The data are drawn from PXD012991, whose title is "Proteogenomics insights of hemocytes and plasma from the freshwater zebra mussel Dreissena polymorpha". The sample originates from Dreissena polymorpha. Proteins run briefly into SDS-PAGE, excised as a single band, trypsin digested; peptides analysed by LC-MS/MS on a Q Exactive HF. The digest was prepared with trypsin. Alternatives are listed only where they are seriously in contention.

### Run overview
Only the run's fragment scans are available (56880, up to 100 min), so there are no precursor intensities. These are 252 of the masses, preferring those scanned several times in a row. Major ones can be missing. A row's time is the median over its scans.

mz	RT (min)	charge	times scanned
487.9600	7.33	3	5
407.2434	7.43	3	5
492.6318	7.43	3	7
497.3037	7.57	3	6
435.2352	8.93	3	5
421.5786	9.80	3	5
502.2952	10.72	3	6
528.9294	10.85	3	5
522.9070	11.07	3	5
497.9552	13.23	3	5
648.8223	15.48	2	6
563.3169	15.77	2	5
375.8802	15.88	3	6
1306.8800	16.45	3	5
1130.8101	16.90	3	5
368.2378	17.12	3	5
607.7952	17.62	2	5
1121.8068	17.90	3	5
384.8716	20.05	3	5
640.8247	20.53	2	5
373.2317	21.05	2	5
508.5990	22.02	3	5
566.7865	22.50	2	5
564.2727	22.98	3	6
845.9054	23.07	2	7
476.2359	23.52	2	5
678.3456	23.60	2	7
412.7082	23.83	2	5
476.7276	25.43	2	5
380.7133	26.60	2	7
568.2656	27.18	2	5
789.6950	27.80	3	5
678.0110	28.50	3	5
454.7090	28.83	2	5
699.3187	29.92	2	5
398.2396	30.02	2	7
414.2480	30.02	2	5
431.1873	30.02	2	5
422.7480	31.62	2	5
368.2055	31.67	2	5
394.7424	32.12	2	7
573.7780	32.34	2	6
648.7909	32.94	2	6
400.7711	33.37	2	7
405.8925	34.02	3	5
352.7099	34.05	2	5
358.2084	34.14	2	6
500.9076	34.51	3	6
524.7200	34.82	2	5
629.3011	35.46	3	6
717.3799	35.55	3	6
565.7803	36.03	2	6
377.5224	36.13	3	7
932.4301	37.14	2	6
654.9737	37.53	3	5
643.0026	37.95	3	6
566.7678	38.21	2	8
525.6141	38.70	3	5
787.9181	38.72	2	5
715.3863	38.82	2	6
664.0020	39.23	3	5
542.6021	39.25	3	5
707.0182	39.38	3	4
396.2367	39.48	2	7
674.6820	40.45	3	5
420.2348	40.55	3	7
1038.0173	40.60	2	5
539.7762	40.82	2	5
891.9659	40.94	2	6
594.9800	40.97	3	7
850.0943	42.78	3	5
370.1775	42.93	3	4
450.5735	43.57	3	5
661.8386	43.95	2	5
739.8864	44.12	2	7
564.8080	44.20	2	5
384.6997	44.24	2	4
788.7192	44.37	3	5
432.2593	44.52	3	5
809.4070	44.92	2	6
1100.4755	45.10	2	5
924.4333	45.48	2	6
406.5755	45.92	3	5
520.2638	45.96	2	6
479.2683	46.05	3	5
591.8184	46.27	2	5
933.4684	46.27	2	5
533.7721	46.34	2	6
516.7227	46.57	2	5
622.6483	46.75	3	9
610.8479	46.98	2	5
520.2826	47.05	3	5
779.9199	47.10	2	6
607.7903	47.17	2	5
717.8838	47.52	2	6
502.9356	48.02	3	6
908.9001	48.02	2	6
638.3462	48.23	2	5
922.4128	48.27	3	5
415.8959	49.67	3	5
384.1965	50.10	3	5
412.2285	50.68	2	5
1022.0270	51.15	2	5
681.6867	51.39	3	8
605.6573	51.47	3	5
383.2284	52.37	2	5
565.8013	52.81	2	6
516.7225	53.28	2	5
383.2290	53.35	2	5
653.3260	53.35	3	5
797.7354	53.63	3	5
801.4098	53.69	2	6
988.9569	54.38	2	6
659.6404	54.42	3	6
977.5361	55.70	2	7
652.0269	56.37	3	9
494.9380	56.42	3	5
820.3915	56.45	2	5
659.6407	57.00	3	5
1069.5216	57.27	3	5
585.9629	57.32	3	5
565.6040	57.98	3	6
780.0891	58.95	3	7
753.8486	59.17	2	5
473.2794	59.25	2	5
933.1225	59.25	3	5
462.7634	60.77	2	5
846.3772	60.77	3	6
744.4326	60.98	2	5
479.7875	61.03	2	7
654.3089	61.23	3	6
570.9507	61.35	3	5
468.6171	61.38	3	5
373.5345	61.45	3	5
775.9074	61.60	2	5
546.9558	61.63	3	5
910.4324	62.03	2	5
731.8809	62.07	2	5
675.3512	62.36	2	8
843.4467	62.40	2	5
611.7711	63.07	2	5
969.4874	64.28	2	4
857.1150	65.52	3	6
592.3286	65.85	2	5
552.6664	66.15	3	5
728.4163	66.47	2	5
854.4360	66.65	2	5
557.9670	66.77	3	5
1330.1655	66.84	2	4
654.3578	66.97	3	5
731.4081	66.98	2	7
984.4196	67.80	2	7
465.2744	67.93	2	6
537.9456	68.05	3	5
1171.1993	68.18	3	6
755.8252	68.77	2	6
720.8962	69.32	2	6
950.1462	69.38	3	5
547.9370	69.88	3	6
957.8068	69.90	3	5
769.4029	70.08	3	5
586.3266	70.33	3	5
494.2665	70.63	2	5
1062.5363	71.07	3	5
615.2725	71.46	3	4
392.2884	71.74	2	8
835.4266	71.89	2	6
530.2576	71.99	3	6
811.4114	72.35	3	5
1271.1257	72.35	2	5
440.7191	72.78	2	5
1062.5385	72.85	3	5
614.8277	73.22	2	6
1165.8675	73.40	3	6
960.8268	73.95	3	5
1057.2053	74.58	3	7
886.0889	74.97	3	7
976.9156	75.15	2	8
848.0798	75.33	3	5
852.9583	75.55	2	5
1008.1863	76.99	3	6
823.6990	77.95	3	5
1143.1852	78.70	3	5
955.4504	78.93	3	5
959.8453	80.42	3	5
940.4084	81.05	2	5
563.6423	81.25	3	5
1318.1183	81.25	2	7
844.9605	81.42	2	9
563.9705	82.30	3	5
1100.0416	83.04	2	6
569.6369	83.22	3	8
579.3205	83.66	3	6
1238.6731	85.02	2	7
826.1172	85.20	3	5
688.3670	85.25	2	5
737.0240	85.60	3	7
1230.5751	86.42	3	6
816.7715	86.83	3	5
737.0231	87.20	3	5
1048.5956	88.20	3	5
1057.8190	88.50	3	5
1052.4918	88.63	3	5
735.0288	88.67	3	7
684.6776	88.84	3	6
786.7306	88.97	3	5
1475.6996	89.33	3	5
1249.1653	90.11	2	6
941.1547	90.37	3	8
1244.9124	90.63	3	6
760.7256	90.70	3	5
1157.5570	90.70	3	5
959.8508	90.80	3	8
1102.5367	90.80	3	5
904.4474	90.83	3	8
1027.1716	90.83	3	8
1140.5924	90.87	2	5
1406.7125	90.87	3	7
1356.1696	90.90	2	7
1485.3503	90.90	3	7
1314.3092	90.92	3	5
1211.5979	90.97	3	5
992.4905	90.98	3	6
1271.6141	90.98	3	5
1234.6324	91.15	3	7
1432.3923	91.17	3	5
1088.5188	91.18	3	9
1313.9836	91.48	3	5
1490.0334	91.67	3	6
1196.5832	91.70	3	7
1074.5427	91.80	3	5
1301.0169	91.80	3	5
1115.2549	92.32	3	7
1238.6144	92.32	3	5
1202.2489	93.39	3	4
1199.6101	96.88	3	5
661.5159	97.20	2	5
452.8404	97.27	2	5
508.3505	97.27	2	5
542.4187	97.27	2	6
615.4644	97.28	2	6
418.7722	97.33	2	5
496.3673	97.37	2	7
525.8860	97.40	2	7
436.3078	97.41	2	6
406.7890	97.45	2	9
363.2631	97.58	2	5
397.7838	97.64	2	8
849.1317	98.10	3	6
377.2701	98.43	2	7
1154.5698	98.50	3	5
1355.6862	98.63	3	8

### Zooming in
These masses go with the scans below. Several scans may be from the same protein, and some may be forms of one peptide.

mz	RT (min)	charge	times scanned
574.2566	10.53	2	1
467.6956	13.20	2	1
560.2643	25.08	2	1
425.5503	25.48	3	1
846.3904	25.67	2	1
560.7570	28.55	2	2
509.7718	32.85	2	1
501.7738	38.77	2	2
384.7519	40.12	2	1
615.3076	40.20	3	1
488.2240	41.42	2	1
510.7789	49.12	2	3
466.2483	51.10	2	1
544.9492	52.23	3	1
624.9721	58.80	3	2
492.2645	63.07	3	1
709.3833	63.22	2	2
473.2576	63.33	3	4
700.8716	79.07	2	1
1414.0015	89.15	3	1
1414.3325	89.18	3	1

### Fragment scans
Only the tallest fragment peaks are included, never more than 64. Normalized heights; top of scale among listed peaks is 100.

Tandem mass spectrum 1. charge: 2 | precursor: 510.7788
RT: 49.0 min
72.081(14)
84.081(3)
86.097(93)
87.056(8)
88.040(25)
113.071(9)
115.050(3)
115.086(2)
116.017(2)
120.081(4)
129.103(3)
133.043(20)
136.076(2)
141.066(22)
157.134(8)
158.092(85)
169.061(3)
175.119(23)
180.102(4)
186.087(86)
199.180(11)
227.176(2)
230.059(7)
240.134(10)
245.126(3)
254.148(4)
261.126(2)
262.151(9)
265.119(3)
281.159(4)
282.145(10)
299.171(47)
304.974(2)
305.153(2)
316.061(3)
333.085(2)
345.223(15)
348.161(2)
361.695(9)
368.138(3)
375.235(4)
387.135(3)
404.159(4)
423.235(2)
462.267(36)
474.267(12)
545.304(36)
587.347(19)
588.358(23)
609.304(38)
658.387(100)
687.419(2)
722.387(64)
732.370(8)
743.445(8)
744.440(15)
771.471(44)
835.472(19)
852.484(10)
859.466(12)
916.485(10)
Best hit: NAILM(ox)SLSR
Estimated probability: 99%
Protein: Uncharacterized protein (DPMN_171593, A0A9D4E1G3)
Marked peaks:
72.081(14) ?
84.081(3) ?
86.097(93) immonium L/I
87.056(8) a1
88.040(25) ?
113.071(9) ?
115.050(3) ?
115.086(2) ?
116.017(2) ?
120.081(4) ?
129.103(3) ?
133.043(20) ?
136.076(2) ?
141.066(22) ?
157.134(8) ?
158.092(85) a2
169.061(3) b2-NH3
175.119(23) y1
180.102(4) ?
186.087(86) b2
199.180(11) int. IL-CO
227.176(2) int. IL
230.059(7) ?
240.134(10) ?
245.126(3) y2-NH3
254.148(4) ?
261.126(2) int. LM(ox)
262.151(9) y2
265.119(3) ?
281.159(4) b3-H2O
282.145(10) b3-NH3
299.171(47) b3
304.974(2) ?
305.153(2) y5^2
316.061(3) ?
333.085(2) ?
345.223(15) ?
348.161(2) int. LM(ox)S
361.695(9) y6^2
368.138(3) ?
375.235(4) y3
387.135(3) ?
404.159(4) ?
423.235(2) ?
462.267(36) y4
474.267(12) ?
545.304(36) y5-CH4SO
587.347(19) ?
588.358(23) ?
609.304(38) y5
658.387(100) y6-CH4SO
687.419(2) ?
722.387(64) y6
732.370(8) ?
743.445(8) ?
744.440(15) ?
771.471(44) y7-CH4SO
835.472(19) y7
852.484(10) ?
859.466(12) ?
916.485(10) ?

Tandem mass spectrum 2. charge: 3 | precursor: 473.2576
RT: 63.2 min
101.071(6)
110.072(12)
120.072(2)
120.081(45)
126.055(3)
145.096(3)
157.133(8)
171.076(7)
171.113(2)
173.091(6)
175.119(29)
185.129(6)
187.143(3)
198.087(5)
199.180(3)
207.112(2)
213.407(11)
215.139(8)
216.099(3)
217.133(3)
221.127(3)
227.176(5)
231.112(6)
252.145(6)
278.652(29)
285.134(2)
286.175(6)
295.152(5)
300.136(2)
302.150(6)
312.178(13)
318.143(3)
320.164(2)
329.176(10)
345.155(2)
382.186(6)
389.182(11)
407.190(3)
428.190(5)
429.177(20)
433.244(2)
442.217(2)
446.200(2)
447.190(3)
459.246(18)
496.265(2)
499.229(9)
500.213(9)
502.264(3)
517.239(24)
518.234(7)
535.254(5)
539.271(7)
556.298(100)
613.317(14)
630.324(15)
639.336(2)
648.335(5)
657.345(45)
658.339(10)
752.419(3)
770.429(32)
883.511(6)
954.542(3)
Best hit: QSFTAIITPFHR
Estimated probability: 99%
Protein: Uncharacterized protein (DPMN_171593, A0A9D4E1G3)
Marked peaks:
101.071(6) a1
110.072(12) immonium H
120.072(2) ?
120.081(45) immonium F
126.055(3) ?
145.096(3) int. TA-CO
157.133(8) int. AI-CO
171.076(7) ?
171.113(2) ?
173.091(6) int. TA
175.119(29) y1
185.129(6) int. AI
187.143(3) int. IT-CO
198.087(5) b2-H2O
199.180(3) int. II-CO
207.112(2) ?
213.407(11) ?
215.139(8) int. IT
216.099(3) b2
217.133(3) ?
221.127(3) ?
227.176(5) int. II
231.112(6) ?
252.145(6) ?
278.652(29) y4^2
285.134(2) int. FH
286.175(6) int. TAI
295.152(5) y2-NH3
300.136(2) ?
302.150(6) ?
312.178(13) y2
318.143(3) ?
320.164(2) ?
329.176(10) y5^2
345.155(2) b3-H2O
382.186(6) int. PFH
389.182(11) ?
407.190(3) int. SFTA
428.190(5) ?
429.177(20) ?
433.244(2) int. FTAI
442.217(2) y3-NH3
446.200(2) b4-H2O
447.190(3) b4-NH3
459.246(18) y3
496.265(2) ?
499.229(9) ?
500.213(9) ?
502.264(3) ?
517.239(24) b5-H2O
518.234(7) ?
535.254(5) b5
539.271(7) y4-NH3
556.298(100) y4
613.317(14) b11-H2O^2
630.324(15) b6-H2O
639.336(2) y5-H2O
648.335(5) b6
657.345(45) y5
658.339(10) ?
752.419(3) y6-H2O
770.429(32) y6
883.511(6) y7
954.542(3) y8

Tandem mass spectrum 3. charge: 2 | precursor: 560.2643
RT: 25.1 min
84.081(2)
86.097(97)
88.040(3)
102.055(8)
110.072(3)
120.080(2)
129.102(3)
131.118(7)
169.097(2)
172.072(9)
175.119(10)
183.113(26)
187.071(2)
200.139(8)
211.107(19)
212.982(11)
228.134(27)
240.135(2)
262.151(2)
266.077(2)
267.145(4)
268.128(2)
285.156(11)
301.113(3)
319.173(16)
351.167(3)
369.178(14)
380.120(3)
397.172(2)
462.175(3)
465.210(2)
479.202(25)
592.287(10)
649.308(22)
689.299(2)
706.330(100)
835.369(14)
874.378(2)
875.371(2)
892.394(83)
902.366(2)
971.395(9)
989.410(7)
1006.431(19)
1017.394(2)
Best hit: LNGEGGLC(cam)GSR
Estimated probability: 99%
Protein: Uncharacterized protein (DPMN_171593, A0A9D4E1G3)
Marked peaks:
84.081(2) ?
86.097(97) immonium L/I
88.040(3) ?
102.055(8) immonium E
110.072(3) ?
120.080(2) ?
129.102(3) ?
131.118(7) ?
169.097(2) ?
172.072(9) int. NG
175.119(10) y1
183.113(26) ?
187.071(2) int. GE
200.139(8) a2
211.107(19) b2-NH3
212.982(11) ?
228.134(27) b2
240.135(2) ?
262.151(2) y2
266.077(2) ?
267.145(4) b3-H2O
268.128(2) b3-NH3
285.156(11) b3
301.113(3) int. NGE
319.173(16) y3
351.167(3) ?
369.178(14) ?
380.120(3) ?
397.172(2) b4-NH3
462.175(3) y4-NH3
465.210(2) ?
479.202(25) y4
592.287(10) y5
649.308(22) y6
689.299(2) y7-NH3
706.330(100) y7
835.369(14) y8
874.378(2) y9-H2O
875.371(2) y9-NH3
892.394(83) y9
902.366(2) ?
971.395(9) ?
989.410(7) y10-NH3
1006.431(19) y10
1017.394(2) ?

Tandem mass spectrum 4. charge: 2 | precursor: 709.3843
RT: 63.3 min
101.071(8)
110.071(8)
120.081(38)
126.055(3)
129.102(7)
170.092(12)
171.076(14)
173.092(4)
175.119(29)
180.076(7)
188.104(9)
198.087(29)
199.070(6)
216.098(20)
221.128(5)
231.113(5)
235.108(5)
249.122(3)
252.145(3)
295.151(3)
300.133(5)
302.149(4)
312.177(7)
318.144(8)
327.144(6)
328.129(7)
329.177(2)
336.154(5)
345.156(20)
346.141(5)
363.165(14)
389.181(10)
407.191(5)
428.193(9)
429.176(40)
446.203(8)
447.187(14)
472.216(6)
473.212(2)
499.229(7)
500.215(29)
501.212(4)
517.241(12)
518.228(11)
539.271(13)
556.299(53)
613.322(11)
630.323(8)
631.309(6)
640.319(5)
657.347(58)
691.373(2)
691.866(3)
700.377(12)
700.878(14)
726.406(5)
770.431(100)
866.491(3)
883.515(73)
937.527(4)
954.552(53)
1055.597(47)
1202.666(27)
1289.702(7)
The same neutral mass as scan 2, in a different charge state and at about the same time. The peaks in common include that scan's b2, y1, y2, y4, y5, y6, y7 and y8.
Best hit: QSFTAIITPFHR
Estimated probability: 99%
Protein: Uncharacterized protein (DPMN_171593, A0A9D4E1G3)
Marked peaks:
101.071(8) a1
110.071(8) immonium H
120.081(38) immonium F
126.055(3) ?
129.102(7) ?
170.092(12) ?
171.076(14) ?
173.092(4) int. TA
175.119(29) y1
180.076(7) ?
188.104(9) a2
198.087(29) b2-H2O
199.070(6) b2-NH3
216.098(20) b2
221.128(5) int. FT-CO
231.113(5) int. FT-H2O
235.108(5) int. SF
249.122(3) int. FT
252.145(3) ?
295.151(3) y2-NH3
300.133(5) ?
302.149(4) ?
312.177(7) y2
318.144(8) int. SFT-H2O
327.144(6) ?
328.129(7) ?
329.177(2) ?
336.154(5) int. SFT
345.156(20) b3-H2O
346.141(5) b3-NH3
363.165(14) b3
389.181(10) ?
407.191(5) int. SFTA
428.193(9) ?
429.176(40) ?
446.203(8) b4-H2O
447.187(14) b4-NH3
472.216(6) ?
473.212(2) ?
499.229(7) ?
500.215(29) ?
501.212(4) ?
517.241(12) b5-H2O
518.228(11) b5-NH3
539.271(13) y4-NH3
556.299(53) y4
613.322(11) b11-H2O^2
630.323(8) b6-H2O
631.309(6) b6-NH3
640.319(5) y5-NH3
657.347(58) y5
691.373(2) ?
691.866(3) ?
700.377(12) parent-H2O^2
700.878(14) parent-H2O^2 13C
726.406(5) ?
770.431(100) y6
866.491(3) y7-NH3
883.515(73) y7
937.527(4) y8-NH3
954.552(53) y8
1055.597(47) y9
1202.666(27) y10
1289.702(7) y11

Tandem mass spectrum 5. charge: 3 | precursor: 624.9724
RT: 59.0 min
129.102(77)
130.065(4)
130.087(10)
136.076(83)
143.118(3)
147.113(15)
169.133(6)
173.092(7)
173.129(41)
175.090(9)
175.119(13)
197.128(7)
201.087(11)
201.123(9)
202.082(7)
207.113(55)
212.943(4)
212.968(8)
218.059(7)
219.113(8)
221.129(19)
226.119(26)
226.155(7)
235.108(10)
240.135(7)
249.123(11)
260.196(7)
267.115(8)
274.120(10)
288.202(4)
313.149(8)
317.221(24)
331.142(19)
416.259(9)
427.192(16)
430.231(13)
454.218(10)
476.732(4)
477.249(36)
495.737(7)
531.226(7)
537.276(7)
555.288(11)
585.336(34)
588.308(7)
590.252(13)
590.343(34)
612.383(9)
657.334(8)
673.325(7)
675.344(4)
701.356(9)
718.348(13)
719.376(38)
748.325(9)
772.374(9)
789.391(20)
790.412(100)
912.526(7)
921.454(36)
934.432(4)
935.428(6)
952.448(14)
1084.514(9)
Best hit: SFKPQSNYMAELC(cam)GLK
Estimated probability: 99%
Protein: Uncharacterized protein (DPMN_171593, A0A9D4E1G3)
Marked peaks:
129.102(77) y1-H2O
130.065(4) ?
130.087(10) y1-NH3
136.076(83) immonium Y
143.118(3) ?
147.113(15) y1
169.133(6) ?
173.092(7) int. AE-CO
173.129(41) ?
175.090(9) ?
175.119(13) ?
197.128(7) ?
201.087(11) int. AE
201.123(9) ?
202.082(7) int. SN
207.113(55) a2
212.943(4) ?
212.968(8) ?
218.059(7) int. C(cam)G
219.113(8) ?
221.129(19) ?
226.119(26) int. PQ
226.155(7) int. KP
235.108(10) b2
240.135(7) ?
249.123(11) ?
260.196(7) y2
267.115(8) ?
274.120(10) int. LC(cam)
288.202(4) ?
313.149(8) int. PQS
317.221(24) y3
331.142(19) int. LC(cam)G
416.259(9) ?
427.192(16) int. PQSN
430.231(13) ?
454.218(10) ?
476.732(4) b8^2
477.249(36) y4
495.737(7) ?
531.226(7) ?
537.276(7) ?
555.288(11) ?
585.336(34) ?
588.308(7) b5
590.252(13) ?
590.343(34) y5
612.383(9) ?
657.334(8) b6-H2O
673.325(7) ?
675.344(4) b6
701.356(9) y6-H2O
718.348(13) ?
719.376(38) y6
748.325(9) ?
772.374(9) b7-NH3
789.391(20) b7
790.412(100) y7
912.526(7) ?
921.454(36) y8
934.432(4) b8-H2O
935.428(6) b8-NH3
952.448(14) b8
1084.514(9) y9

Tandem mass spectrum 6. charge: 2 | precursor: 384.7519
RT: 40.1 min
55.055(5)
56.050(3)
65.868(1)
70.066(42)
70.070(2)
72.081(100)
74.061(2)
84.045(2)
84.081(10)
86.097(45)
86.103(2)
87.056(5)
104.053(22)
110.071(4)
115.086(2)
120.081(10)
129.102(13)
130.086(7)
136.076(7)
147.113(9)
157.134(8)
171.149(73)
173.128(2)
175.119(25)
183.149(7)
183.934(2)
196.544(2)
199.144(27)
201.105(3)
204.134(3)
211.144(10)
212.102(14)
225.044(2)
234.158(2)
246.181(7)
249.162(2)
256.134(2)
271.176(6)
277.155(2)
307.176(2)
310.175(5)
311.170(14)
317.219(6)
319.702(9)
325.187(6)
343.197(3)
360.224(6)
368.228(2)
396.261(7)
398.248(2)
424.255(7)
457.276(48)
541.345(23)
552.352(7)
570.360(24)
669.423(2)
Best hit: VVLPNVK
Estimated probability: 99%
Protein: Manganese-transporting ATPase 13A1 (DPMN_147675, A0A9D4FAB4)
Marked peaks:
55.055(5) ?
56.050(3) ?
65.868(1) ?
70.066(42) immonium P
70.070(2) ?
72.081(100) immonium V
74.061(2) ?
84.045(2) ?
84.081(10) immonium K-NH3
86.097(45) immonium L/I
86.103(2) ?
87.056(5) immonium N
104.053(22) ?
110.071(4) ?
115.086(2) ?
120.081(10) ?
129.102(13) y1-H2O
130.086(7) y1-NH3
136.076(7) ?
147.113(9) y1
157.134(8) ?
171.149(73) a2
173.128(2) ?
175.119(25) ?
183.149(7) int. LP-CO
183.934(2) ?
196.544(2) ?
199.144(27) b2
201.105(3) ?
204.134(3) ?
211.144(10) int. LP
212.102(14) int. PN
225.044(2) ?
234.158(2) ?
246.181(7) y2
249.162(2) ?
256.134(2) ?
271.176(6) ?
277.155(2) ?
307.176(2) ?
310.175(5) ?
311.170(14) int. PNV
317.219(6) ?
319.702(9) ?
325.187(6) int. LPN
343.197(3) y3-NH3
360.224(6) y3
368.228(2) ?
396.261(7) ?
398.248(2) ?
424.255(7) int. VLPN
457.276(48) y4
541.345(23) ?
552.352(7) ?
570.360(24) y5
669.423(2) y6

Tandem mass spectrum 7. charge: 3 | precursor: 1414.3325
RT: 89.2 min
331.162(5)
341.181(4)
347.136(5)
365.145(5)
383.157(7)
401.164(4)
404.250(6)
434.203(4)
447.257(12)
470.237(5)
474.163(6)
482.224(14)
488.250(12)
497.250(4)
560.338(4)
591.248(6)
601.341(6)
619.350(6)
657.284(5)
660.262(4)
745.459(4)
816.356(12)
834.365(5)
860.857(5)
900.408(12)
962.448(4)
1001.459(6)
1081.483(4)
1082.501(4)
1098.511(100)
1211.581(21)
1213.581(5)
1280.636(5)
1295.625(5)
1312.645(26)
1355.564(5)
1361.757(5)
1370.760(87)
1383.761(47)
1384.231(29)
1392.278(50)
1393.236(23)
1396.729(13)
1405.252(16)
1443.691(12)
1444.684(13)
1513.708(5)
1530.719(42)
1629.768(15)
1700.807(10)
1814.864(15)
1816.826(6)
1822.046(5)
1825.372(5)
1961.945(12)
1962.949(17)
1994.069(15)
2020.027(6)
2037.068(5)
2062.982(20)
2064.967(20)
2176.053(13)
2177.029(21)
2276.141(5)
Best hit: ETTC(cam)VSGVESAAYSNYMLVITFNAVSMTLPTSGVC(cam)NHAR at M+3
Estimated probability: 80%
Other possibilities: ETTC(cam)VSGVESAAYSN(deam)YMLVITFNAVSMTLPTSGVC(cam)NHAR at M+2 (prob. 5%)
Deamidation and a 13C precursor both add about 1 Da.
Protein: Uncharacterized protein (DPMN_171593, A0A9D4E1G3)
Marked peaks under the best match:
331.162(5) ?
341.181(4) ?
347.136(5) int. C(cam)VS
365.145(5) int. YSN
383.157(7) ?
401.164(4) ?
404.250(6) ?
434.203(4) int. TFNA
447.257(12) ?
470.237(5) ?
474.163(6) b4-H2O
482.224(14) ?
488.250(12) ?
497.250(4) y4
560.338(4) ?
591.248(6) b5
601.341(6) ?
619.350(6) ?
657.284(5) y5
660.262(4) b6-H2O
745.459(4) ?
816.356(12) b8-H2O
834.365(5) b8
860.857(5) ?
900.408(12) y8
962.448(4) ?
1001.459(6) y9
1081.483(4) y10-NH3
1082.501(4) ?
1098.511(100) y10
1211.581(21) y11
1213.581(5) ?
1280.636(5) ?
1295.625(5) y12-NH3
1312.645(26) y12
1355.564(5) b13
1361.757(5) ?
1370.760(87) ?
1383.761(47) ?
1384.231(29) ?
1392.278(50) ?
1393.236(23) ?
1396.729(13) ?
1405.252(16) ?
1443.691(12) y13
1444.684(13) y13 13C
1513.708(5) y14-NH3
1530.719(42) y14
1629.768(15) y15
1700.807(10) y16
1814.864(15) y17
1816.826(6) ?
1822.046(5) ?
1825.372(5) ?
1961.945(12) y18
1962.949(17) y18 13C
1994.069(15) ?
2020.027(6) ?
2037.068(5) ?
2062.982(20) y19
2064.967(20) ?
2176.053(13) y20
2177.029(21) ?
2276.141(5) ?

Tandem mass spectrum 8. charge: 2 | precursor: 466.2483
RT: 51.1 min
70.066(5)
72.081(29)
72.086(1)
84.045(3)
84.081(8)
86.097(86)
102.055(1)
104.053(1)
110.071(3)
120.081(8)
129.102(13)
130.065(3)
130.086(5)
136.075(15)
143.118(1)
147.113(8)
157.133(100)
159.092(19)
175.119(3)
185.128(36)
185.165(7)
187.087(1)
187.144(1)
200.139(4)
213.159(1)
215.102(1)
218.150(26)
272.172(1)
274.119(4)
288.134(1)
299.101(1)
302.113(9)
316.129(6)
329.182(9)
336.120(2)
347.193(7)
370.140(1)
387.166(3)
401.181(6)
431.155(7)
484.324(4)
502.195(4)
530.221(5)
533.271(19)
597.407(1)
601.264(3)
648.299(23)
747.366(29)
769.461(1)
Best hit: ALVDWEAK
Estimated probability: 99%
Protein: Transcription elongation regulator 1 (DPMN_168083, A0A9D4F001)
Marked peaks:
70.066(5) ?
72.081(29) immonium V
72.086(1) ?
84.045(3) immonium E-H2O
84.081(8) immonium K-NH3
86.097(86) immonium L/I
102.055(1) immonium E
104.053(1) ?
110.071(3) ?
120.081(8) ?
129.102(13) y1-H2O
130.065(3) ?
130.086(5) y1-NH3
136.075(15) ?
143.118(1) ?
147.113(8) y1
157.133(100) a2
159.092(19) immonium W
175.119(3) ?
185.128(36) b2
185.165(7) int. LV-CO
187.087(1) ?
187.144(1) ?
200.139(4) y2-H2O
213.159(1) int. LV
215.102(1) int. VD
218.150(26) y2
272.172(1) ?
274.119(4) int. DW-CO
288.134(1) int. WE-CO
299.101(1) ?
302.113(9) int. DW
316.129(6) int. WE
329.182(9) y3-H2O
336.120(2) ?
347.193(7) y3
370.140(1) ?
387.166(3) int. WEA
401.181(6) int. VDW
431.155(7) int. DWE
484.324(4) ?
502.195(4) int. DWEA
530.221(5) int. VDWE
533.271(19) y4
597.407(1) ?
601.264(3) ?
648.299(23) y5
747.366(29) y6
769.461(1) ?

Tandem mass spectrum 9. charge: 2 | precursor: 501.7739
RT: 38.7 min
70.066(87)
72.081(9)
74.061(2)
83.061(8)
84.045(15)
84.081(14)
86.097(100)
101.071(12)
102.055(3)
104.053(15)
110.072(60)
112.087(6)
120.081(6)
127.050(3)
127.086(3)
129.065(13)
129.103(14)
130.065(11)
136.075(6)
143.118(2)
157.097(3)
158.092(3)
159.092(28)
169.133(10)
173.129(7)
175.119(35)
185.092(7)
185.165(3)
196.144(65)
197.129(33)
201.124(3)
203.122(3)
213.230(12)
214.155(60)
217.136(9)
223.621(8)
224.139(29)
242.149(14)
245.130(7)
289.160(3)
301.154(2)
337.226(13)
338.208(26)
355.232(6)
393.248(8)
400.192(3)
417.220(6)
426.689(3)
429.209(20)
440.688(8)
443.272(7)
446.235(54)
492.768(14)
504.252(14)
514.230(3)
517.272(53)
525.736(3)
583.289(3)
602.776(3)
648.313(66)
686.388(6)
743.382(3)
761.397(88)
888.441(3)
Best hit: QILMAPSSR
Estimated probability: 99%
Protein: Uncharacterized protein (DPMN_171593, A0A9D4E1G3)
Marked peaks:
70.066(87) immonium P
72.081(9) ?
74.061(2) ?
83.061(8) ?
84.045(15) immonium Q-NH3
84.081(14) ?
86.097(100) immonium L/I
101.071(12) a1
102.055(3) ?
104.053(15) immonium M
110.072(60) ?
112.087(6) immonium R-NH3
120.081(6) ?
127.050(3) ?
127.086(3) ?
129.065(13) ?
129.103(14) ?
130.065(11) ?
136.075(6) ?
143.118(2) ?
157.097(3) int. PS-CO
158.092(3) y1-NH3
159.092(28) ?
169.133(10) ?
173.129(7) ?
175.119(35) y1
185.092(7) int. PS
185.165(3) ?
196.144(65) ?
197.129(33) ?
201.124(3) ?
203.122(3) ?
213.230(12) ?
214.155(60) a2
217.136(9) int. LM-CO
223.621(8) y4^2
224.139(29) b2-H2O
242.149(14) b2
245.130(7) int. LM
289.160(3) ?
301.154(2) ?
337.226(13) b3-H2O
338.208(26) b3-NH3
355.232(6) b3
393.248(8) ?
400.192(3) ?
417.220(6) ?
426.689(3) ?
429.209(20) y4-NH3
440.688(8) ?
443.272(7) ?
446.235(54) y4
492.768(14) parent-H2O^2
504.252(14) ?
514.230(3) ?
517.272(53) y5
525.736(3) ?
583.289(3) ?
602.776(3) ?
648.313(66) y6
686.388(6) ?
743.382(3) y7-H2O
761.397(88) y7
888.441(3) ?

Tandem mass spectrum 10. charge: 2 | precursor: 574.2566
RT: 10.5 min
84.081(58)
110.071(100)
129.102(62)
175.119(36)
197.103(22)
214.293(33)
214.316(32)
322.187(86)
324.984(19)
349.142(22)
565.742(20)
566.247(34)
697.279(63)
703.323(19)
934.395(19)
Best hit: GRC(cam)AHDEFR
Estimated probability: 99%
Protein: Uncharacterized protein (DPMN_171593, A0A9D4E1G3)
Marked peaks:
84.081(58) ?
110.071(100) immonium H
129.102(62) ?
175.119(36) y1
197.103(22) b2-NH3
214.293(33) ?
214.316(32) ?
322.187(86) y2
324.984(19) ?
349.142(22) b6^2
565.742(20) parent-NH3^2
566.247(34) y4
697.279(63) b6
703.323(19) y5
934.395(19) y7

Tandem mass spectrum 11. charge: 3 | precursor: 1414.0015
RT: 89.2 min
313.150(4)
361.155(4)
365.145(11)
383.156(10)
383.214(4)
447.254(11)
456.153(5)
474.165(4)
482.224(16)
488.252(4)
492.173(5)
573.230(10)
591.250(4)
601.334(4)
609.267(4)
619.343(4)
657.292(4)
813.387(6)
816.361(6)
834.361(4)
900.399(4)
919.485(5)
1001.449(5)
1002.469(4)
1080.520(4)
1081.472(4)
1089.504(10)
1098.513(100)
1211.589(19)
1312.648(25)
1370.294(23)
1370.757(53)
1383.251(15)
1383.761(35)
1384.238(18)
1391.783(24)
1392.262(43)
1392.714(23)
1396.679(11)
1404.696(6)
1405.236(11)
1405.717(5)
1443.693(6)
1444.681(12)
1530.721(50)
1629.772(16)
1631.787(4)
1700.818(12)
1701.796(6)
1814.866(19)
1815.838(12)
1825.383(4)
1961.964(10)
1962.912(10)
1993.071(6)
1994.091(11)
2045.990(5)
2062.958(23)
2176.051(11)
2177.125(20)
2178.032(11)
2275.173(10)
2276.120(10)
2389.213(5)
Best hit: ETTC(cam)VSGVESAAYSNYMLVITFNAVSMTLPTSGVC(cam)NHAR at M+2
Estimated probability: 80%
Other possibilities: ETTC(cam)VSGVESAAYSNYMLVITFN(deam)AVSMTLPTSGVC(cam)NHAR at M+1 (prob. 15%)
Deamidation and a 13C precursor both add about 1 Da.
Protein: Uncharacterized protein (DPMN_171593, A0A9D4E1G3)
Marked peaks under the best match:
313.150(4) ?
361.155(4) int. TC(cam)V
365.145(11) int. YSN
383.156(10) ?
383.214(4) y3
447.254(11) ?
456.153(5) ?
474.165(4) b4-H2O
482.224(16) ?
488.252(4) ?
492.173(5) b4
573.230(10) b5-H2O
591.250(4) b5
601.334(4) ?
609.267(4) ?
619.343(4) ?
657.292(4) y5
813.387(6) y7
816.361(6) b8-H2O
834.361(4) b8
900.399(4) y8
919.485(5) ?
1001.449(5) y9
1002.469(4) ?
1080.520(4) y10-H2O
1081.472(4) y10-NH3
1089.504(10) ?
1098.513(100) y10
1211.589(19) y11
1312.648(25) y12
1370.294(23) ?
1370.757(53) ?
1383.251(15) ?
1383.761(35) ?
1384.238(18) ?
1391.783(24) ?
1392.262(43) ?
1392.714(23) ?
1396.679(11) ?
1404.696(6) ?
1405.236(11) ?
1405.717(5) ?
1443.693(6) y13
1444.681(12) ?
1530.721(50) y14
1629.772(16) y15
1631.787(4) ?
1700.818(12) y16
1701.796(6) ?
1814.866(19) y17
1815.838(12) y34-NH3^2
1825.383(4) ?
1961.964(10) y18
1962.912(10) ?
1993.071(6) ?
1994.091(11) ?
2045.990(5) y19-NH3
2062.958(23) y19
2176.051(11) y20
2177.125(20) ?
2178.032(11) ?
2275.173(10) y21
2276.120(10) ?
2389.213(5) ?

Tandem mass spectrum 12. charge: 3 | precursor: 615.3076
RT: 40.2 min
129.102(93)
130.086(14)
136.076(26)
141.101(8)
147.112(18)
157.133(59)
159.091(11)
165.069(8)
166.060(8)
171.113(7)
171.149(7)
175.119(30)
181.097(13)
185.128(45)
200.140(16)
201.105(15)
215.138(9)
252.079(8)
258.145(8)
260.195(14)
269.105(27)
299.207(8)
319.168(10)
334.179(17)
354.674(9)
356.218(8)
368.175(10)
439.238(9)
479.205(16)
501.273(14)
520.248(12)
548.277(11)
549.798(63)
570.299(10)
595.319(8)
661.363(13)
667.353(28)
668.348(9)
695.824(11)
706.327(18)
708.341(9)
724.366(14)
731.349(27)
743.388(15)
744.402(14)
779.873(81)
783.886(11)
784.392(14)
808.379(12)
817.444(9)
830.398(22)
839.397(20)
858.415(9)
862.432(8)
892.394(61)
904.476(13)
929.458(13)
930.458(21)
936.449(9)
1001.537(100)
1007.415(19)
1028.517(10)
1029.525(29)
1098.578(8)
Against scan 3, the neutral mass is about 724.39 Da heavier. Recurring here: scan 3's y1, y3, y4, y7 and y9.
Best hit: ALTPANRLN(deam)GEGGLC(cam)GSR
Estimated probability: 98%
Protein: Uncharacterized protein (DPMN_171593, A0A9D4E1G3)
Marked peaks:
129.102(93) ?
130.086(14) ?
136.076(26) ?
141.101(8) ?
147.112(18) ?
157.133(59) a2
159.091(11) ?
165.069(8) ?
166.060(8) ?
171.113(7) ?
171.149(7) ?
175.119(30) y1
181.097(13) ?
185.128(45) b2
200.140(16) ?
201.105(15) ?
215.138(9) ?
252.079(8) ?
258.145(8) ?
260.195(14) ?
269.105(27) ?
299.207(8) ?
319.168(10) y3
334.179(17) ?
354.674(9) ?
356.218(8) ?
368.175(10) ?
439.238(9) int. PANR
479.205(16) y4
501.273(14) ?
520.248(12) y15^3
548.277(11) ?
549.798(63) ?
570.299(10) ?
595.319(8) ?
661.363(13) ?
667.353(28) int. PANRLN(deam)
668.348(9) ?
695.824(11) y13^2
706.327(18) y7
708.341(9) ?
724.366(14) ?
731.349(27) y14^2
743.388(15) ?
744.402(14) ?
779.873(81) y15^2
783.886(11) ?
784.392(14) ?
808.379(12) ?
817.444(9) ?
830.398(22) y16^2
839.397(20) ?
858.415(9) ?
862.432(8) ?
892.394(61) y9
904.476(13) ?
929.458(13) ?
930.458(21) ?
936.449(9) ?
1001.537(100) ?
1007.415(19) y10
1028.517(10) ?
1029.525(29) ?
1098.578(8) ?

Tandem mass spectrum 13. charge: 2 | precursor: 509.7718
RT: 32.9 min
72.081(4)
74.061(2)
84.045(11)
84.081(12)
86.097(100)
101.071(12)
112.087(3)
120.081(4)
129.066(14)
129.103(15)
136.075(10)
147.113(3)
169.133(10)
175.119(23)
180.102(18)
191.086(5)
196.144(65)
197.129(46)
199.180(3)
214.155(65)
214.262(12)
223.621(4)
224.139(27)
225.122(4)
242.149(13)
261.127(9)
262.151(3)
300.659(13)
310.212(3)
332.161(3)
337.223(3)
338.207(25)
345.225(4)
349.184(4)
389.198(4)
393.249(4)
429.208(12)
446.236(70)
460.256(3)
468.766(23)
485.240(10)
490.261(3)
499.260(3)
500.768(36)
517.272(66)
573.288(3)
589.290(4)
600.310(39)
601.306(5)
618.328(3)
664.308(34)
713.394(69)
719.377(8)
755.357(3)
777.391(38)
Compared with scan 9, the neutral mass is about 16.00 Da heavier. The peaks in common include that scan's b2, y1, y4, y4^2 and y5. Moved by the same mass: scan 9's y6 to 664.308, y7 to 777.391.
Best hit: QILM(ox)APSSR
Estimated probability: 99%
Protein: Uncharacterized protein (DPMN_171593, A0A9D4E1G3)
Marked peaks:
72.081(4) ?
74.061(2) ?
84.045(11) immonium Q-NH3
84.081(12) ?
86.097(100) immonium L/I
101.071(12) a1
112.087(3) immonium R-NH3
120.081(4) ?
129.066(14) ?
129.103(15) ?
136.075(10) ?
147.113(3) ?
169.133(10) ?
175.119(23) y1
180.102(18) ?
191.086(5) ?
196.144(65) ?
197.129(46) ?
199.180(3) ?
214.155(65) a2
214.262(12) ?
223.621(4) y4^2
224.139(27) b2-H2O
225.122(4) b2-NH3
242.149(13) b2
261.127(9) int. LM(ox)
262.151(3) y2
300.659(13) ?
310.212(3) ?
332.161(3) int. LM(ox)A
337.223(3) b3-H2O
338.207(25) b3-NH3
345.225(4) ?
349.184(4) y3
389.198(4) y7^2
393.249(4) ?
429.208(12) y4-NH3
446.236(70) y4
460.256(3) ?
468.766(23) ?
485.240(10) b4-NH3
490.261(3) ?
499.260(3) y5-H2O
500.768(36) parent-H2O^2
517.272(66) y5
573.288(3) ?
589.290(4) ?
600.310(39) y6-CH4SO
601.306(5) ?
618.328(3) ?
664.308(34) y6
713.394(69) y7-CH4SO
719.377(8) ?
755.357(3) ?
777.391(38) y7

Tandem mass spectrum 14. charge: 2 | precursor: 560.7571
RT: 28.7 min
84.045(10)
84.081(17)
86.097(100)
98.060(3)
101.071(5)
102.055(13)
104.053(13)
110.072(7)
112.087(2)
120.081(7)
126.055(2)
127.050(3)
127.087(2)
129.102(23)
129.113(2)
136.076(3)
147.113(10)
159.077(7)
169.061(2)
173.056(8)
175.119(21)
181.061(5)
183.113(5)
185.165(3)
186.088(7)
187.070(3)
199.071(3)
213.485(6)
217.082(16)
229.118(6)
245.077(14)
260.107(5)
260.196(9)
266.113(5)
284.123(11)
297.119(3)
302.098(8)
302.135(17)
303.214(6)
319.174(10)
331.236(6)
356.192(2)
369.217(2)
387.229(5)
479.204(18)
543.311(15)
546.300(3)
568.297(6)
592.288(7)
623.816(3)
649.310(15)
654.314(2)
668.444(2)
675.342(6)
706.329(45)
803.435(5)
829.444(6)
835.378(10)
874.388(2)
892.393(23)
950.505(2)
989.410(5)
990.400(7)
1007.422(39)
Compared with scan 3, the neutral mass is about 0.99 Da heavier. Recurring here: scan 3's y1, y3, y4, y5, y6, y7, y8 and y9. Shifted by that mass: scan 3's b2 to 229.118, y10 to 1007.422.
Best hit: LN(deam)GEGGLC(cam)GSR
Estimated probability: 99%
Protein: Uncharacterized protein (DPMN_171593, A0A9D4E1G3)
Marked peaks:
84.045(10) immonium E-H2O
84.081(17) ?
86.097(100) immonium L/I
98.060(3) ?
101.071(5) ?
102.055(13) immonium E
104.053(13) ?
110.072(7) ?
112.087(2) immonium R-NH3
120.081(7) ?
126.055(2) ?
127.050(3) ?
127.087(2) ?
129.102(23) ?
129.113(2) immonium R
136.076(3) ?
147.113(10) ?
159.077(7) int. GE-CO
169.061(2) int. GE-H2O
173.056(8) int. N(deam)G
175.119(21) y1
181.061(5) ?
183.113(5) ?
185.165(3) ?
186.088(7) ?
187.070(3) int. GE
199.071(3) ?
213.485(6) ?
217.082(16) ?
229.118(6) b2
245.077(14) ?
260.107(5) ?
260.196(9) ?
266.113(5) ?
284.123(11) ?
297.119(3) ?
302.098(8) int. N(deam)GE
302.135(17) ?
303.214(6) ?
319.174(10) y3
331.236(6) ?
356.192(2) ?
369.217(2) ?
387.229(5) ?
479.204(18) y4
543.311(15) ?
546.300(3) ?
568.297(6) ?
592.288(7) y5
623.816(3) ?
649.310(15) y6
654.314(2) ?
668.444(2) ?
675.342(6) ?
706.329(45) y7
803.435(5) ?
829.444(6) ?
835.378(10) y8
874.388(2) y9-H2O
892.393(23) y9
950.505(2) ?
989.410(5) y10-H2O
990.400(7) y10-NH3
1007.422(39) y10

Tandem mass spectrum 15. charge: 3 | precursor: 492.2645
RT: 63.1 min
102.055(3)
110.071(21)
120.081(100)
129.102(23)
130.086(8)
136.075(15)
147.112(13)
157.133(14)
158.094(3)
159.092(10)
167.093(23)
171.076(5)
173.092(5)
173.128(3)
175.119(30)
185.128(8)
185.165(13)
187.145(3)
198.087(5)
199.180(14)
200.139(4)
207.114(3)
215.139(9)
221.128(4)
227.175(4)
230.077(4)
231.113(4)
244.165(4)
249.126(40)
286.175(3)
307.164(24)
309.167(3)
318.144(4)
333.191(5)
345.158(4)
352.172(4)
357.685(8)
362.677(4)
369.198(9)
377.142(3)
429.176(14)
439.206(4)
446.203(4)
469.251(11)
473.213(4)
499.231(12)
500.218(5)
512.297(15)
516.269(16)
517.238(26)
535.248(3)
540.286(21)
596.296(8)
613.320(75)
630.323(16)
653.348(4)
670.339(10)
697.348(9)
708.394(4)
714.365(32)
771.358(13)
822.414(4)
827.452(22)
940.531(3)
Relative to scan 4, the neutral mass is about 57.02 Da heavier. Shared peaks include scan 4's y1. Shifted by that mass: scan 4's y2 to 369.198, y4 to 613.320, y5 to 714.365, y6 to 827.452, y7 to 940.531.
Best hit: QSFTAIITPFH(cam)R
Estimated probability: 90%
Protein: Uncharacterized protein (DPMN_171593, A0A9D4E1G3)
Marked peaks:
102.055(3) ?
110.071(21) immonium H
120.081(100) immonium F
129.102(23) ?
130.086(8) ?
136.075(15) ?
147.112(13) ?
157.133(14) int. AI-CO
158.094(3) y1-NH3
159.092(10) ?
167.093(23) ?
171.076(5) ?
173.092(5) int. TA
173.128(3) ?
175.119(30) y1
185.128(8) int. AI
185.165(13) ?
187.145(3) int. IT-CO
198.087(5) b2-H2O
199.180(14) int. II-CO
200.139(4) ?
207.114(3) ?
215.139(9) int. IT
221.128(4) ?
227.175(4) int. II
230.077(4) ?
231.113(4) ?
244.165(4) ?
249.126(40) ?
286.175(3) int. TAI
307.164(24) y4^2
309.167(3) ?
318.144(4) ?
333.191(5) ?
345.158(4) b3-H2O
352.172(4) y2-NH3
357.685(8) y5^2
362.677(4) ?
369.198(9) y2
377.142(3) ?
429.176(14) ?
439.206(4) int. PFH(cam)
446.203(4) b4-H2O
469.251(11) ?
473.213(4) ?
499.231(12) ?
500.218(5) ?
512.297(15) ?
516.269(16) y3
517.238(26) b5-H2O
535.248(3) b5
540.286(21) ?
596.296(8) y4-NH3
613.320(75) y4
630.323(16) b6-H2O
653.348(4) ?
670.339(10) ?
697.348(9) y5-NH3
708.394(4) ?
714.365(32) y5
771.358(13) ?
822.414(4) ?
827.452(22) y6
940.531(3) y7

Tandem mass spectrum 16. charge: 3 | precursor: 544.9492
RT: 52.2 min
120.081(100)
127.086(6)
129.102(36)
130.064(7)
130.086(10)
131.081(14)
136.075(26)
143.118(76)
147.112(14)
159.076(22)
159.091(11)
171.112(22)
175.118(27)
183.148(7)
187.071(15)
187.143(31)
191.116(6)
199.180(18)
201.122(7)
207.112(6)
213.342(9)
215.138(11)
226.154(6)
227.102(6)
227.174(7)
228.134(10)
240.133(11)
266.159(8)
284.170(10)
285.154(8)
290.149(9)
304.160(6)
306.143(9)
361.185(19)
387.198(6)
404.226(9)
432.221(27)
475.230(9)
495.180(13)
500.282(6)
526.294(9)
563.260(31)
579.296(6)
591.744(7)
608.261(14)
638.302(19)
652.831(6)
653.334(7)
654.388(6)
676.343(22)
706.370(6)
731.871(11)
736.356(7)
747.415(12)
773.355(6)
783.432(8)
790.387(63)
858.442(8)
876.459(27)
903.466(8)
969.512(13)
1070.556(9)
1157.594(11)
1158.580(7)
Best hit: AVSAFSTWEKELHK
Estimated probability: 99%
Protein: Transcription elongation regulator 1 (DPMN_168083, A0A9D4F001)
Marked peaks:
120.081(100) immonium F
127.086(6) ?
129.102(36) y1-H2O
130.064(7) ?
130.086(10) y1-NH3
131.081(14) ?
136.075(26) ?
143.118(76) a2
147.112(14) y1
159.076(22) ?
159.091(11) immonium W
171.112(22) b2
175.118(27) ?
183.148(7) ?
187.071(15) ?
187.143(31) ?
191.116(6) ?
199.180(18) ?
201.122(7) ?
207.112(6) ?
213.342(9) ?
215.138(11) ?
226.154(6) ?
227.102(6) ?
227.174(7) ?
228.134(10) ?
240.133(11) b3-H2O
266.159(8) y2-H2O
284.170(10) y2
285.154(8) ?
290.149(9) ?
304.160(6) ?
306.143(9) int. SAF
361.185(19) ?
387.198(6) ?
404.226(9) ?
432.221(27) ?
475.230(9) ?
495.180(13) ?
500.282(6) ?
526.294(9) y4
563.260(31) ?
579.296(6) y9^2
591.744(7) ?
608.261(14) ?
638.302(19) ?
652.831(6) y10^2
653.334(7) y10^2 13C
654.388(6) y5
676.343(22) ?
706.370(6) ?
731.871(11) y12^2
736.356(7) ?
747.415(12) ?
773.355(6) ?
783.432(8) y6
790.387(63) ?
858.442(8) ?
876.459(27) ?
903.466(8) ?
969.512(13) y7
1070.556(9) y8
1157.594(11) y9
1158.580(7) ?
Looks chimeric with: DAINLMQER (2+, m/z 545.27): 175.118 [y1]; 187.071 [b2]; 304.160 [y2]; 432.221 [y3]; 563.260 [y4]; 676.343 [y5]; 790.387 [y6]; 903.466 [y7]

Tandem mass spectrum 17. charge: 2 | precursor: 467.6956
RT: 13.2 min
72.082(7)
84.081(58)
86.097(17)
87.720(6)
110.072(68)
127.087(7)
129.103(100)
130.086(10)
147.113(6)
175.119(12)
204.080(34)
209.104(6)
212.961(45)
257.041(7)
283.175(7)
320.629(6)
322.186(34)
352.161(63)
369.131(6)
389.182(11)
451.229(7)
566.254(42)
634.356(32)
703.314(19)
Relative to scan 10, the neutral mass is about 213.12 Da lighter. The peaks in common include scan 10's y1, y2, y4 and y5.
Best hit: C(cam)AHDEFR
Estimated probability: 99%
Protein: Uncharacterized protein (DPMN_171593, A0A9D4E1G3)
Marked peaks:
72.082(7) ?
84.081(58) ?
86.097(17) ?
87.720(6) ?
110.072(68) immonium H
127.087(7) ?
129.103(100) ?
130.086(10) ?
147.113(6) ?
175.119(12) y1
204.080(34) a2
209.104(6) int. AH
212.961(45) ?
257.041(7) ?
283.175(7) ?
320.629(6) ?
322.186(34) y2
352.161(63) y5^2
369.131(6) b3
389.182(11) ?
451.229(7) y3
566.254(42) y4
634.356(32) ?
703.314(19) y5

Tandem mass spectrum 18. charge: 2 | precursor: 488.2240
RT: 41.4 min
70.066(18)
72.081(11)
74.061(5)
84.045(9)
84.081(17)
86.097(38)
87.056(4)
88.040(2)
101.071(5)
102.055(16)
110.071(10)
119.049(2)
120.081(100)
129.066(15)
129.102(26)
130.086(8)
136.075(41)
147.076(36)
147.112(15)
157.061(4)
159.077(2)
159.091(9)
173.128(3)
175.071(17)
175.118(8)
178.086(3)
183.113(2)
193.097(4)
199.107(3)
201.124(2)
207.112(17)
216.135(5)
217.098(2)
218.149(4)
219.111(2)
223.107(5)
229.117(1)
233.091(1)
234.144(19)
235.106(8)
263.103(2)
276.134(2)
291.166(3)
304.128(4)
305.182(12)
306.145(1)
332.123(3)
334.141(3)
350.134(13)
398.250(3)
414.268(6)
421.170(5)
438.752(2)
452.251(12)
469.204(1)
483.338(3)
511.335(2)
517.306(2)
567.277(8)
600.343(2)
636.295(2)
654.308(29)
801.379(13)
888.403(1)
Best hit: SSFSDFASK
Estimated probability: 99%
Protein: Transcription elongation regulator 1 (DPMN_168083, A0A9D4F001)
Marked peaks:
70.066(18) ?
72.081(11) ?
74.061(5) ?
84.045(9) ?
84.081(17) immonium K-NH3
86.097(38) ?
87.056(4) ?
88.040(2) immonium D
101.071(5) ?
102.055(16) ?
110.071(10) ?
119.049(2) ?
120.081(100) immonium F
129.066(15) ?
129.102(26) y1-H2O
130.086(8) y1-NH3
136.075(41) ?
147.076(36) a2
147.112(15) y1
157.061(4) b2-H2O
159.077(2) int. AS
159.091(9) ?
173.128(3) ?
175.071(17) b2
175.118(8) ?
178.086(3) ?
183.113(2) ?
193.097(4) ?
199.107(3) ?
201.124(2) ?
207.112(17) int. SF-CO
216.135(5) y2-H2O
217.098(2) int. SF-H2O
218.149(4) ?
219.111(2) int. FA
223.107(5) ?
229.117(1) ?
233.091(1) ?
234.144(19) y2
235.106(8) int. SF
263.103(2) int. DF
276.134(2) ?
291.166(3) ?
304.128(4) b3-H2O
305.182(12) y3
306.145(1) int. FAS
332.123(3) int. FSD-H2O
334.141(3) int. DFA
350.134(13) int. FSD
398.250(3) ?
414.268(6) ?
421.170(5) int. SDFA
438.752(2) ?
452.251(12) y4
469.204(1) ?
483.338(3) ?
511.335(2) ?
517.306(2) ?
567.277(8) y5
600.343(2) ?
636.295(2) y6-H2O
654.308(29) y6
801.379(13) y7
888.403(1) y8

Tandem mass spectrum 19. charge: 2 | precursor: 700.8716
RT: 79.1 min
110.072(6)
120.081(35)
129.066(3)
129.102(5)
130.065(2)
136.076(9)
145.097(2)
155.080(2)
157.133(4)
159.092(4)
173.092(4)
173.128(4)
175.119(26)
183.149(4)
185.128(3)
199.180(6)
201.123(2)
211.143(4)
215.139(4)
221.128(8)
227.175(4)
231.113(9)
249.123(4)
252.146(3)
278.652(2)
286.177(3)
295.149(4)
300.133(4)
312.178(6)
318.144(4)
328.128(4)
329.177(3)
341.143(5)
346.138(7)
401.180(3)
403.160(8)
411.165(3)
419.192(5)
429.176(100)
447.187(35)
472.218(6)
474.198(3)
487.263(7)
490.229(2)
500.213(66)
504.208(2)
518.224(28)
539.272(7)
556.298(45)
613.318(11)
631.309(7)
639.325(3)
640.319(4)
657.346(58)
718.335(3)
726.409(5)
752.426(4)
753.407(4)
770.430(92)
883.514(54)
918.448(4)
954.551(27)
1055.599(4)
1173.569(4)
Relative to scan 2, the neutral mass is about 17.02 Da lighter. Recurring here: that scan's y1, y2, y4, y5, y6, y7 and y8. Moved by the same mass: scan 2's b5 to 518.224, b6 to 631.309.
Best hit: (pyro)-QSFTAIITPFHR
Estimated probability: 99%
Protein: Uncharacterized protein (DPMN_171593, A0A9D4E1G3)
Marked peaks:
110.072(6) immonium H
120.081(35) immonium F
129.066(3) ?
129.102(5) ?
130.065(2) ?
136.076(9) ?
145.097(2) int. TA-CO
155.080(2) int. TA-H2O
157.133(4) int. AI-CO
159.092(4) ?
173.092(4) int. TA
173.128(4) ?
175.119(26) y1
183.149(4) ?
185.128(3) int. AI
199.180(6) int. II-CO
201.123(2) ?
211.143(4) ?
215.139(4) int. IT
221.128(8) int. FT-CO
227.175(4) int. II
231.113(9) int. FT-H2O
249.123(4) int. FT
252.146(3) ?
278.652(2) ?
286.177(3) int. TAI
295.149(4) y2-NH3
300.133(4) ?
312.178(6) y2
318.144(4) a3
328.128(4) b3-H2O
329.177(3) ?
341.143(5) ?
346.138(7) b3
401.180(3) ?
403.160(8) ?
411.165(3) ?
419.192(5) a4
429.176(100) b4-H2O
447.187(35) b4
472.218(6) ?
474.198(3) ?
487.263(7) ?
490.229(2) a5
500.213(66) b5-H2O
504.208(2) ?
518.224(28) b5
539.272(7) y4-NH3
556.298(45) y4
613.318(11) ?
631.309(7) b6
639.325(3) ?
640.319(4) y5-NH3
657.346(58) y5
718.335(3) ?
726.409(5) ?
752.426(4) y6-H2O
753.407(4) y6-NH3
770.430(92) y6
883.514(54) y7
918.448(4) ?
954.551(27) y8
1055.599(4) y9
1173.569(4) ?

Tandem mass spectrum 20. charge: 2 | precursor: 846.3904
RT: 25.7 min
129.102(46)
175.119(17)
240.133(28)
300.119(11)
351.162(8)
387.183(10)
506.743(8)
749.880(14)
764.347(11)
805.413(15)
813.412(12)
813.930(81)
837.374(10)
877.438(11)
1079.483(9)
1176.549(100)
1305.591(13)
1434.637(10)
Best hit: EKEEPSDLTSNATDR
Estimated probability: 99%
Protein: Manganese-transporting ATPase 13A1 (DPMN_147675, A0A9D4FAB4)
Marked peaks:
129.102(46) ?
175.119(17) y1
240.133(28) b2-H2O
300.119(11) int. PSD
351.162(8) ?
387.183(10) b3
506.743(8) ?
749.880(14) ?
764.347(11) y7
805.413(15) ?
813.412(12) ?
813.930(81) ?
837.374(10) parent-H2O^2
877.438(11) y8
1079.483(9) y10
1176.549(100) y11
1305.591(13) y12
1434.637(10) y13

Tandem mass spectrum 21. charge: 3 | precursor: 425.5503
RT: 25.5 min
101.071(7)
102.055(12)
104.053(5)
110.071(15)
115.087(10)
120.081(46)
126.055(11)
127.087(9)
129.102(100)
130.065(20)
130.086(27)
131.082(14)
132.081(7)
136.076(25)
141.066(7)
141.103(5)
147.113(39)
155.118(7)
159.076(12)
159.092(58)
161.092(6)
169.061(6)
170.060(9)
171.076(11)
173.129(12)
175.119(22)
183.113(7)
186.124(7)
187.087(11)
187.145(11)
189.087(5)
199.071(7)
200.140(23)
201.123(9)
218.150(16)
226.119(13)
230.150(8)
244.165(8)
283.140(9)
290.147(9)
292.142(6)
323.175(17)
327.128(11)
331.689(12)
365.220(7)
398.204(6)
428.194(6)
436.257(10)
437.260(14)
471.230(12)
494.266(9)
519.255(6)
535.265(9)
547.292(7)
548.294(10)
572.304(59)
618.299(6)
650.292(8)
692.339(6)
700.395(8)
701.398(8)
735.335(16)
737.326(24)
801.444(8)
Best hit: ESAWTKPDNVK
Estimated probability: 99%
Protein: Transcription elongation regulator 1 (DPMN_168083, A0A9D4F001)
Marked peaks:
101.071(7) ?
102.055(12) a1
104.053(5) ?
110.071(15) ?
115.087(10) ?
120.081(46) ?
126.055(11) ?
127.087(9) ?
129.102(100) y1-H2O
130.065(20) ?
130.086(27) y1-NH3
131.082(14) ?
132.081(7) ?
136.076(25) ?
141.066(7) ?
141.103(5) ?
147.113(39) y1
155.118(7) ?
159.076(12) ?
159.092(58) immonium W
161.092(6) ?
169.061(6) ?
170.060(9) ?
171.076(11) ?
173.129(12) ?
175.119(22) ?
183.113(7) ?
186.124(7) ?
187.087(11) ?
187.145(11) ?
189.087(5) a2
199.071(7) b2-H2O
200.140(23) ?
201.123(9) ?
218.150(16) ?
226.119(13) ?
230.150(8) ?
244.165(8) ?
283.140(9) ?
290.147(9) ?
292.142(6) ?
323.175(17) ?
327.128(11) int. PDN
331.689(12) ?
365.220(7) ?
398.204(6) ?
428.194(6) ?
436.257(10) ?
437.260(14) ?
471.230(12) ?
494.266(9) y8^2
519.255(6) ?
535.265(9) ?
547.292(7) ?
548.294(10) ?
572.304(59) y5
618.299(6) ?
650.292(8) ?
692.339(6) ?
700.395(8) y6
701.398(8) ?
735.335(16) ?
737.326(24) ?
801.444(8) y7

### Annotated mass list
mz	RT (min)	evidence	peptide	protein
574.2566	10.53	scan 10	GRC(cam)AHDEFR	Uncharacterized protein (A0A9D4E1G3)
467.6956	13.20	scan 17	C(cam)AHDEFR	Uncharacterized protein (A0A9D4E1G3)
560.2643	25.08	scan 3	LNGEGGLC(cam)GSR	Uncharacterized protein (A0A9D4E1G3)
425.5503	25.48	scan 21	ESAWTKPDNVK	Transcription elongation regulator 1 (A0A9D4F001)
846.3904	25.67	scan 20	EKEEPSDLTSNATDR	Manganese-transporting ATPase 13A1 (A0A9D4FAB4)
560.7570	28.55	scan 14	LN(deam)GEGGLC(cam)GSR	Uncharacterized protein (A0A9D4E1G3)
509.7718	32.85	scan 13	QILM(ox)APSSR	Uncharacterized protein (A0A9D4E1G3)
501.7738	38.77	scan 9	QILMAPSSR	Uncharacterized protein (A0A9D4E1G3)
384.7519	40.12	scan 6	VVLPNVK	Manganese-transporting ATPase 13A1 (A0A9D4FAB4)
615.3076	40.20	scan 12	ALTPANRLN(deam)GEGGLC(cam)GSR	Uncharacterized protein (A0A9D4E1G3)
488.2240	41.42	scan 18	SSFSDFASK	Transcription elongation regulator 1 (A0A9D4F001)
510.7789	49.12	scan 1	NAILM(ox)SLSR	Uncharacterized protein (A0A9D4E1G3)
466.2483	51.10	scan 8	ALVDWEAK	Transcription elongation regulator 1 (A0A9D4F001)
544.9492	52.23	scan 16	AVSAFSTWEKELHK	Transcription elongation regulator 1 (A0A9D4F001)
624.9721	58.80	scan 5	SFKPQSNYMAELC(cam)GLK	Uncharacterized protein (A0A9D4E1G3)
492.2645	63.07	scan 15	QSFTAIITPFH(cam)R	Uncharacterized protein (A0A9D4E1G3)
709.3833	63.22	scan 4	QSFTAIITPFHR	Uncharacterized protein (A0A9D4E1G3)
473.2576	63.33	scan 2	QSFTAIITPFHR	Uncharacterized protein (A0A9D4E1G3)
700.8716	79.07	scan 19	(pyro)-QSFTAIITPFHR	Uncharacterized protein (A0A9D4E1G3)
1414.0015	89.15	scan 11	ETTC(cam)VSGVESAAYSNYMLVITFNAVSMTLPTSGVC(cam)NHAR at M+2 (uncertain)	Uncharacterized protein (A0A9D4E1G3)
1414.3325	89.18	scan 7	ETTC(cam)VSGVESAAYSNYMLVITFNAVSMTLPTSGVC(cam)NHAR at M+3 (uncertain)	Uncharacterized protein (A0A9D4E1G3)

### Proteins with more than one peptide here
- Scans 1, 2, 3, 4, 5, 7, 9, 10, 11, 12, 13, 14, 15, 17 and 19: 9 peptides of Uncharacterized protein (DPMN_171593, A0A9D4E1G3). These scans cover residues 65-80, 87-95, 102-140, 148-165 and 183-212 of its 280 residues.
- Scans 6 and 20: 2 peptides of Manganese-transporting ATPase 13A1 (DPMN_147675, A0A9D4FAB4). These scans cover residues 782-788 and 850-864 of its 1165 residues.
- Scans 8, 16, 18 and 21: 4 peptides of Transcription elongation regulator 1 (DPMN_168083, A0A9D4F001). These scans cover residues 229-239, 395-402, 592-605 and 663-671 of its 921 residues.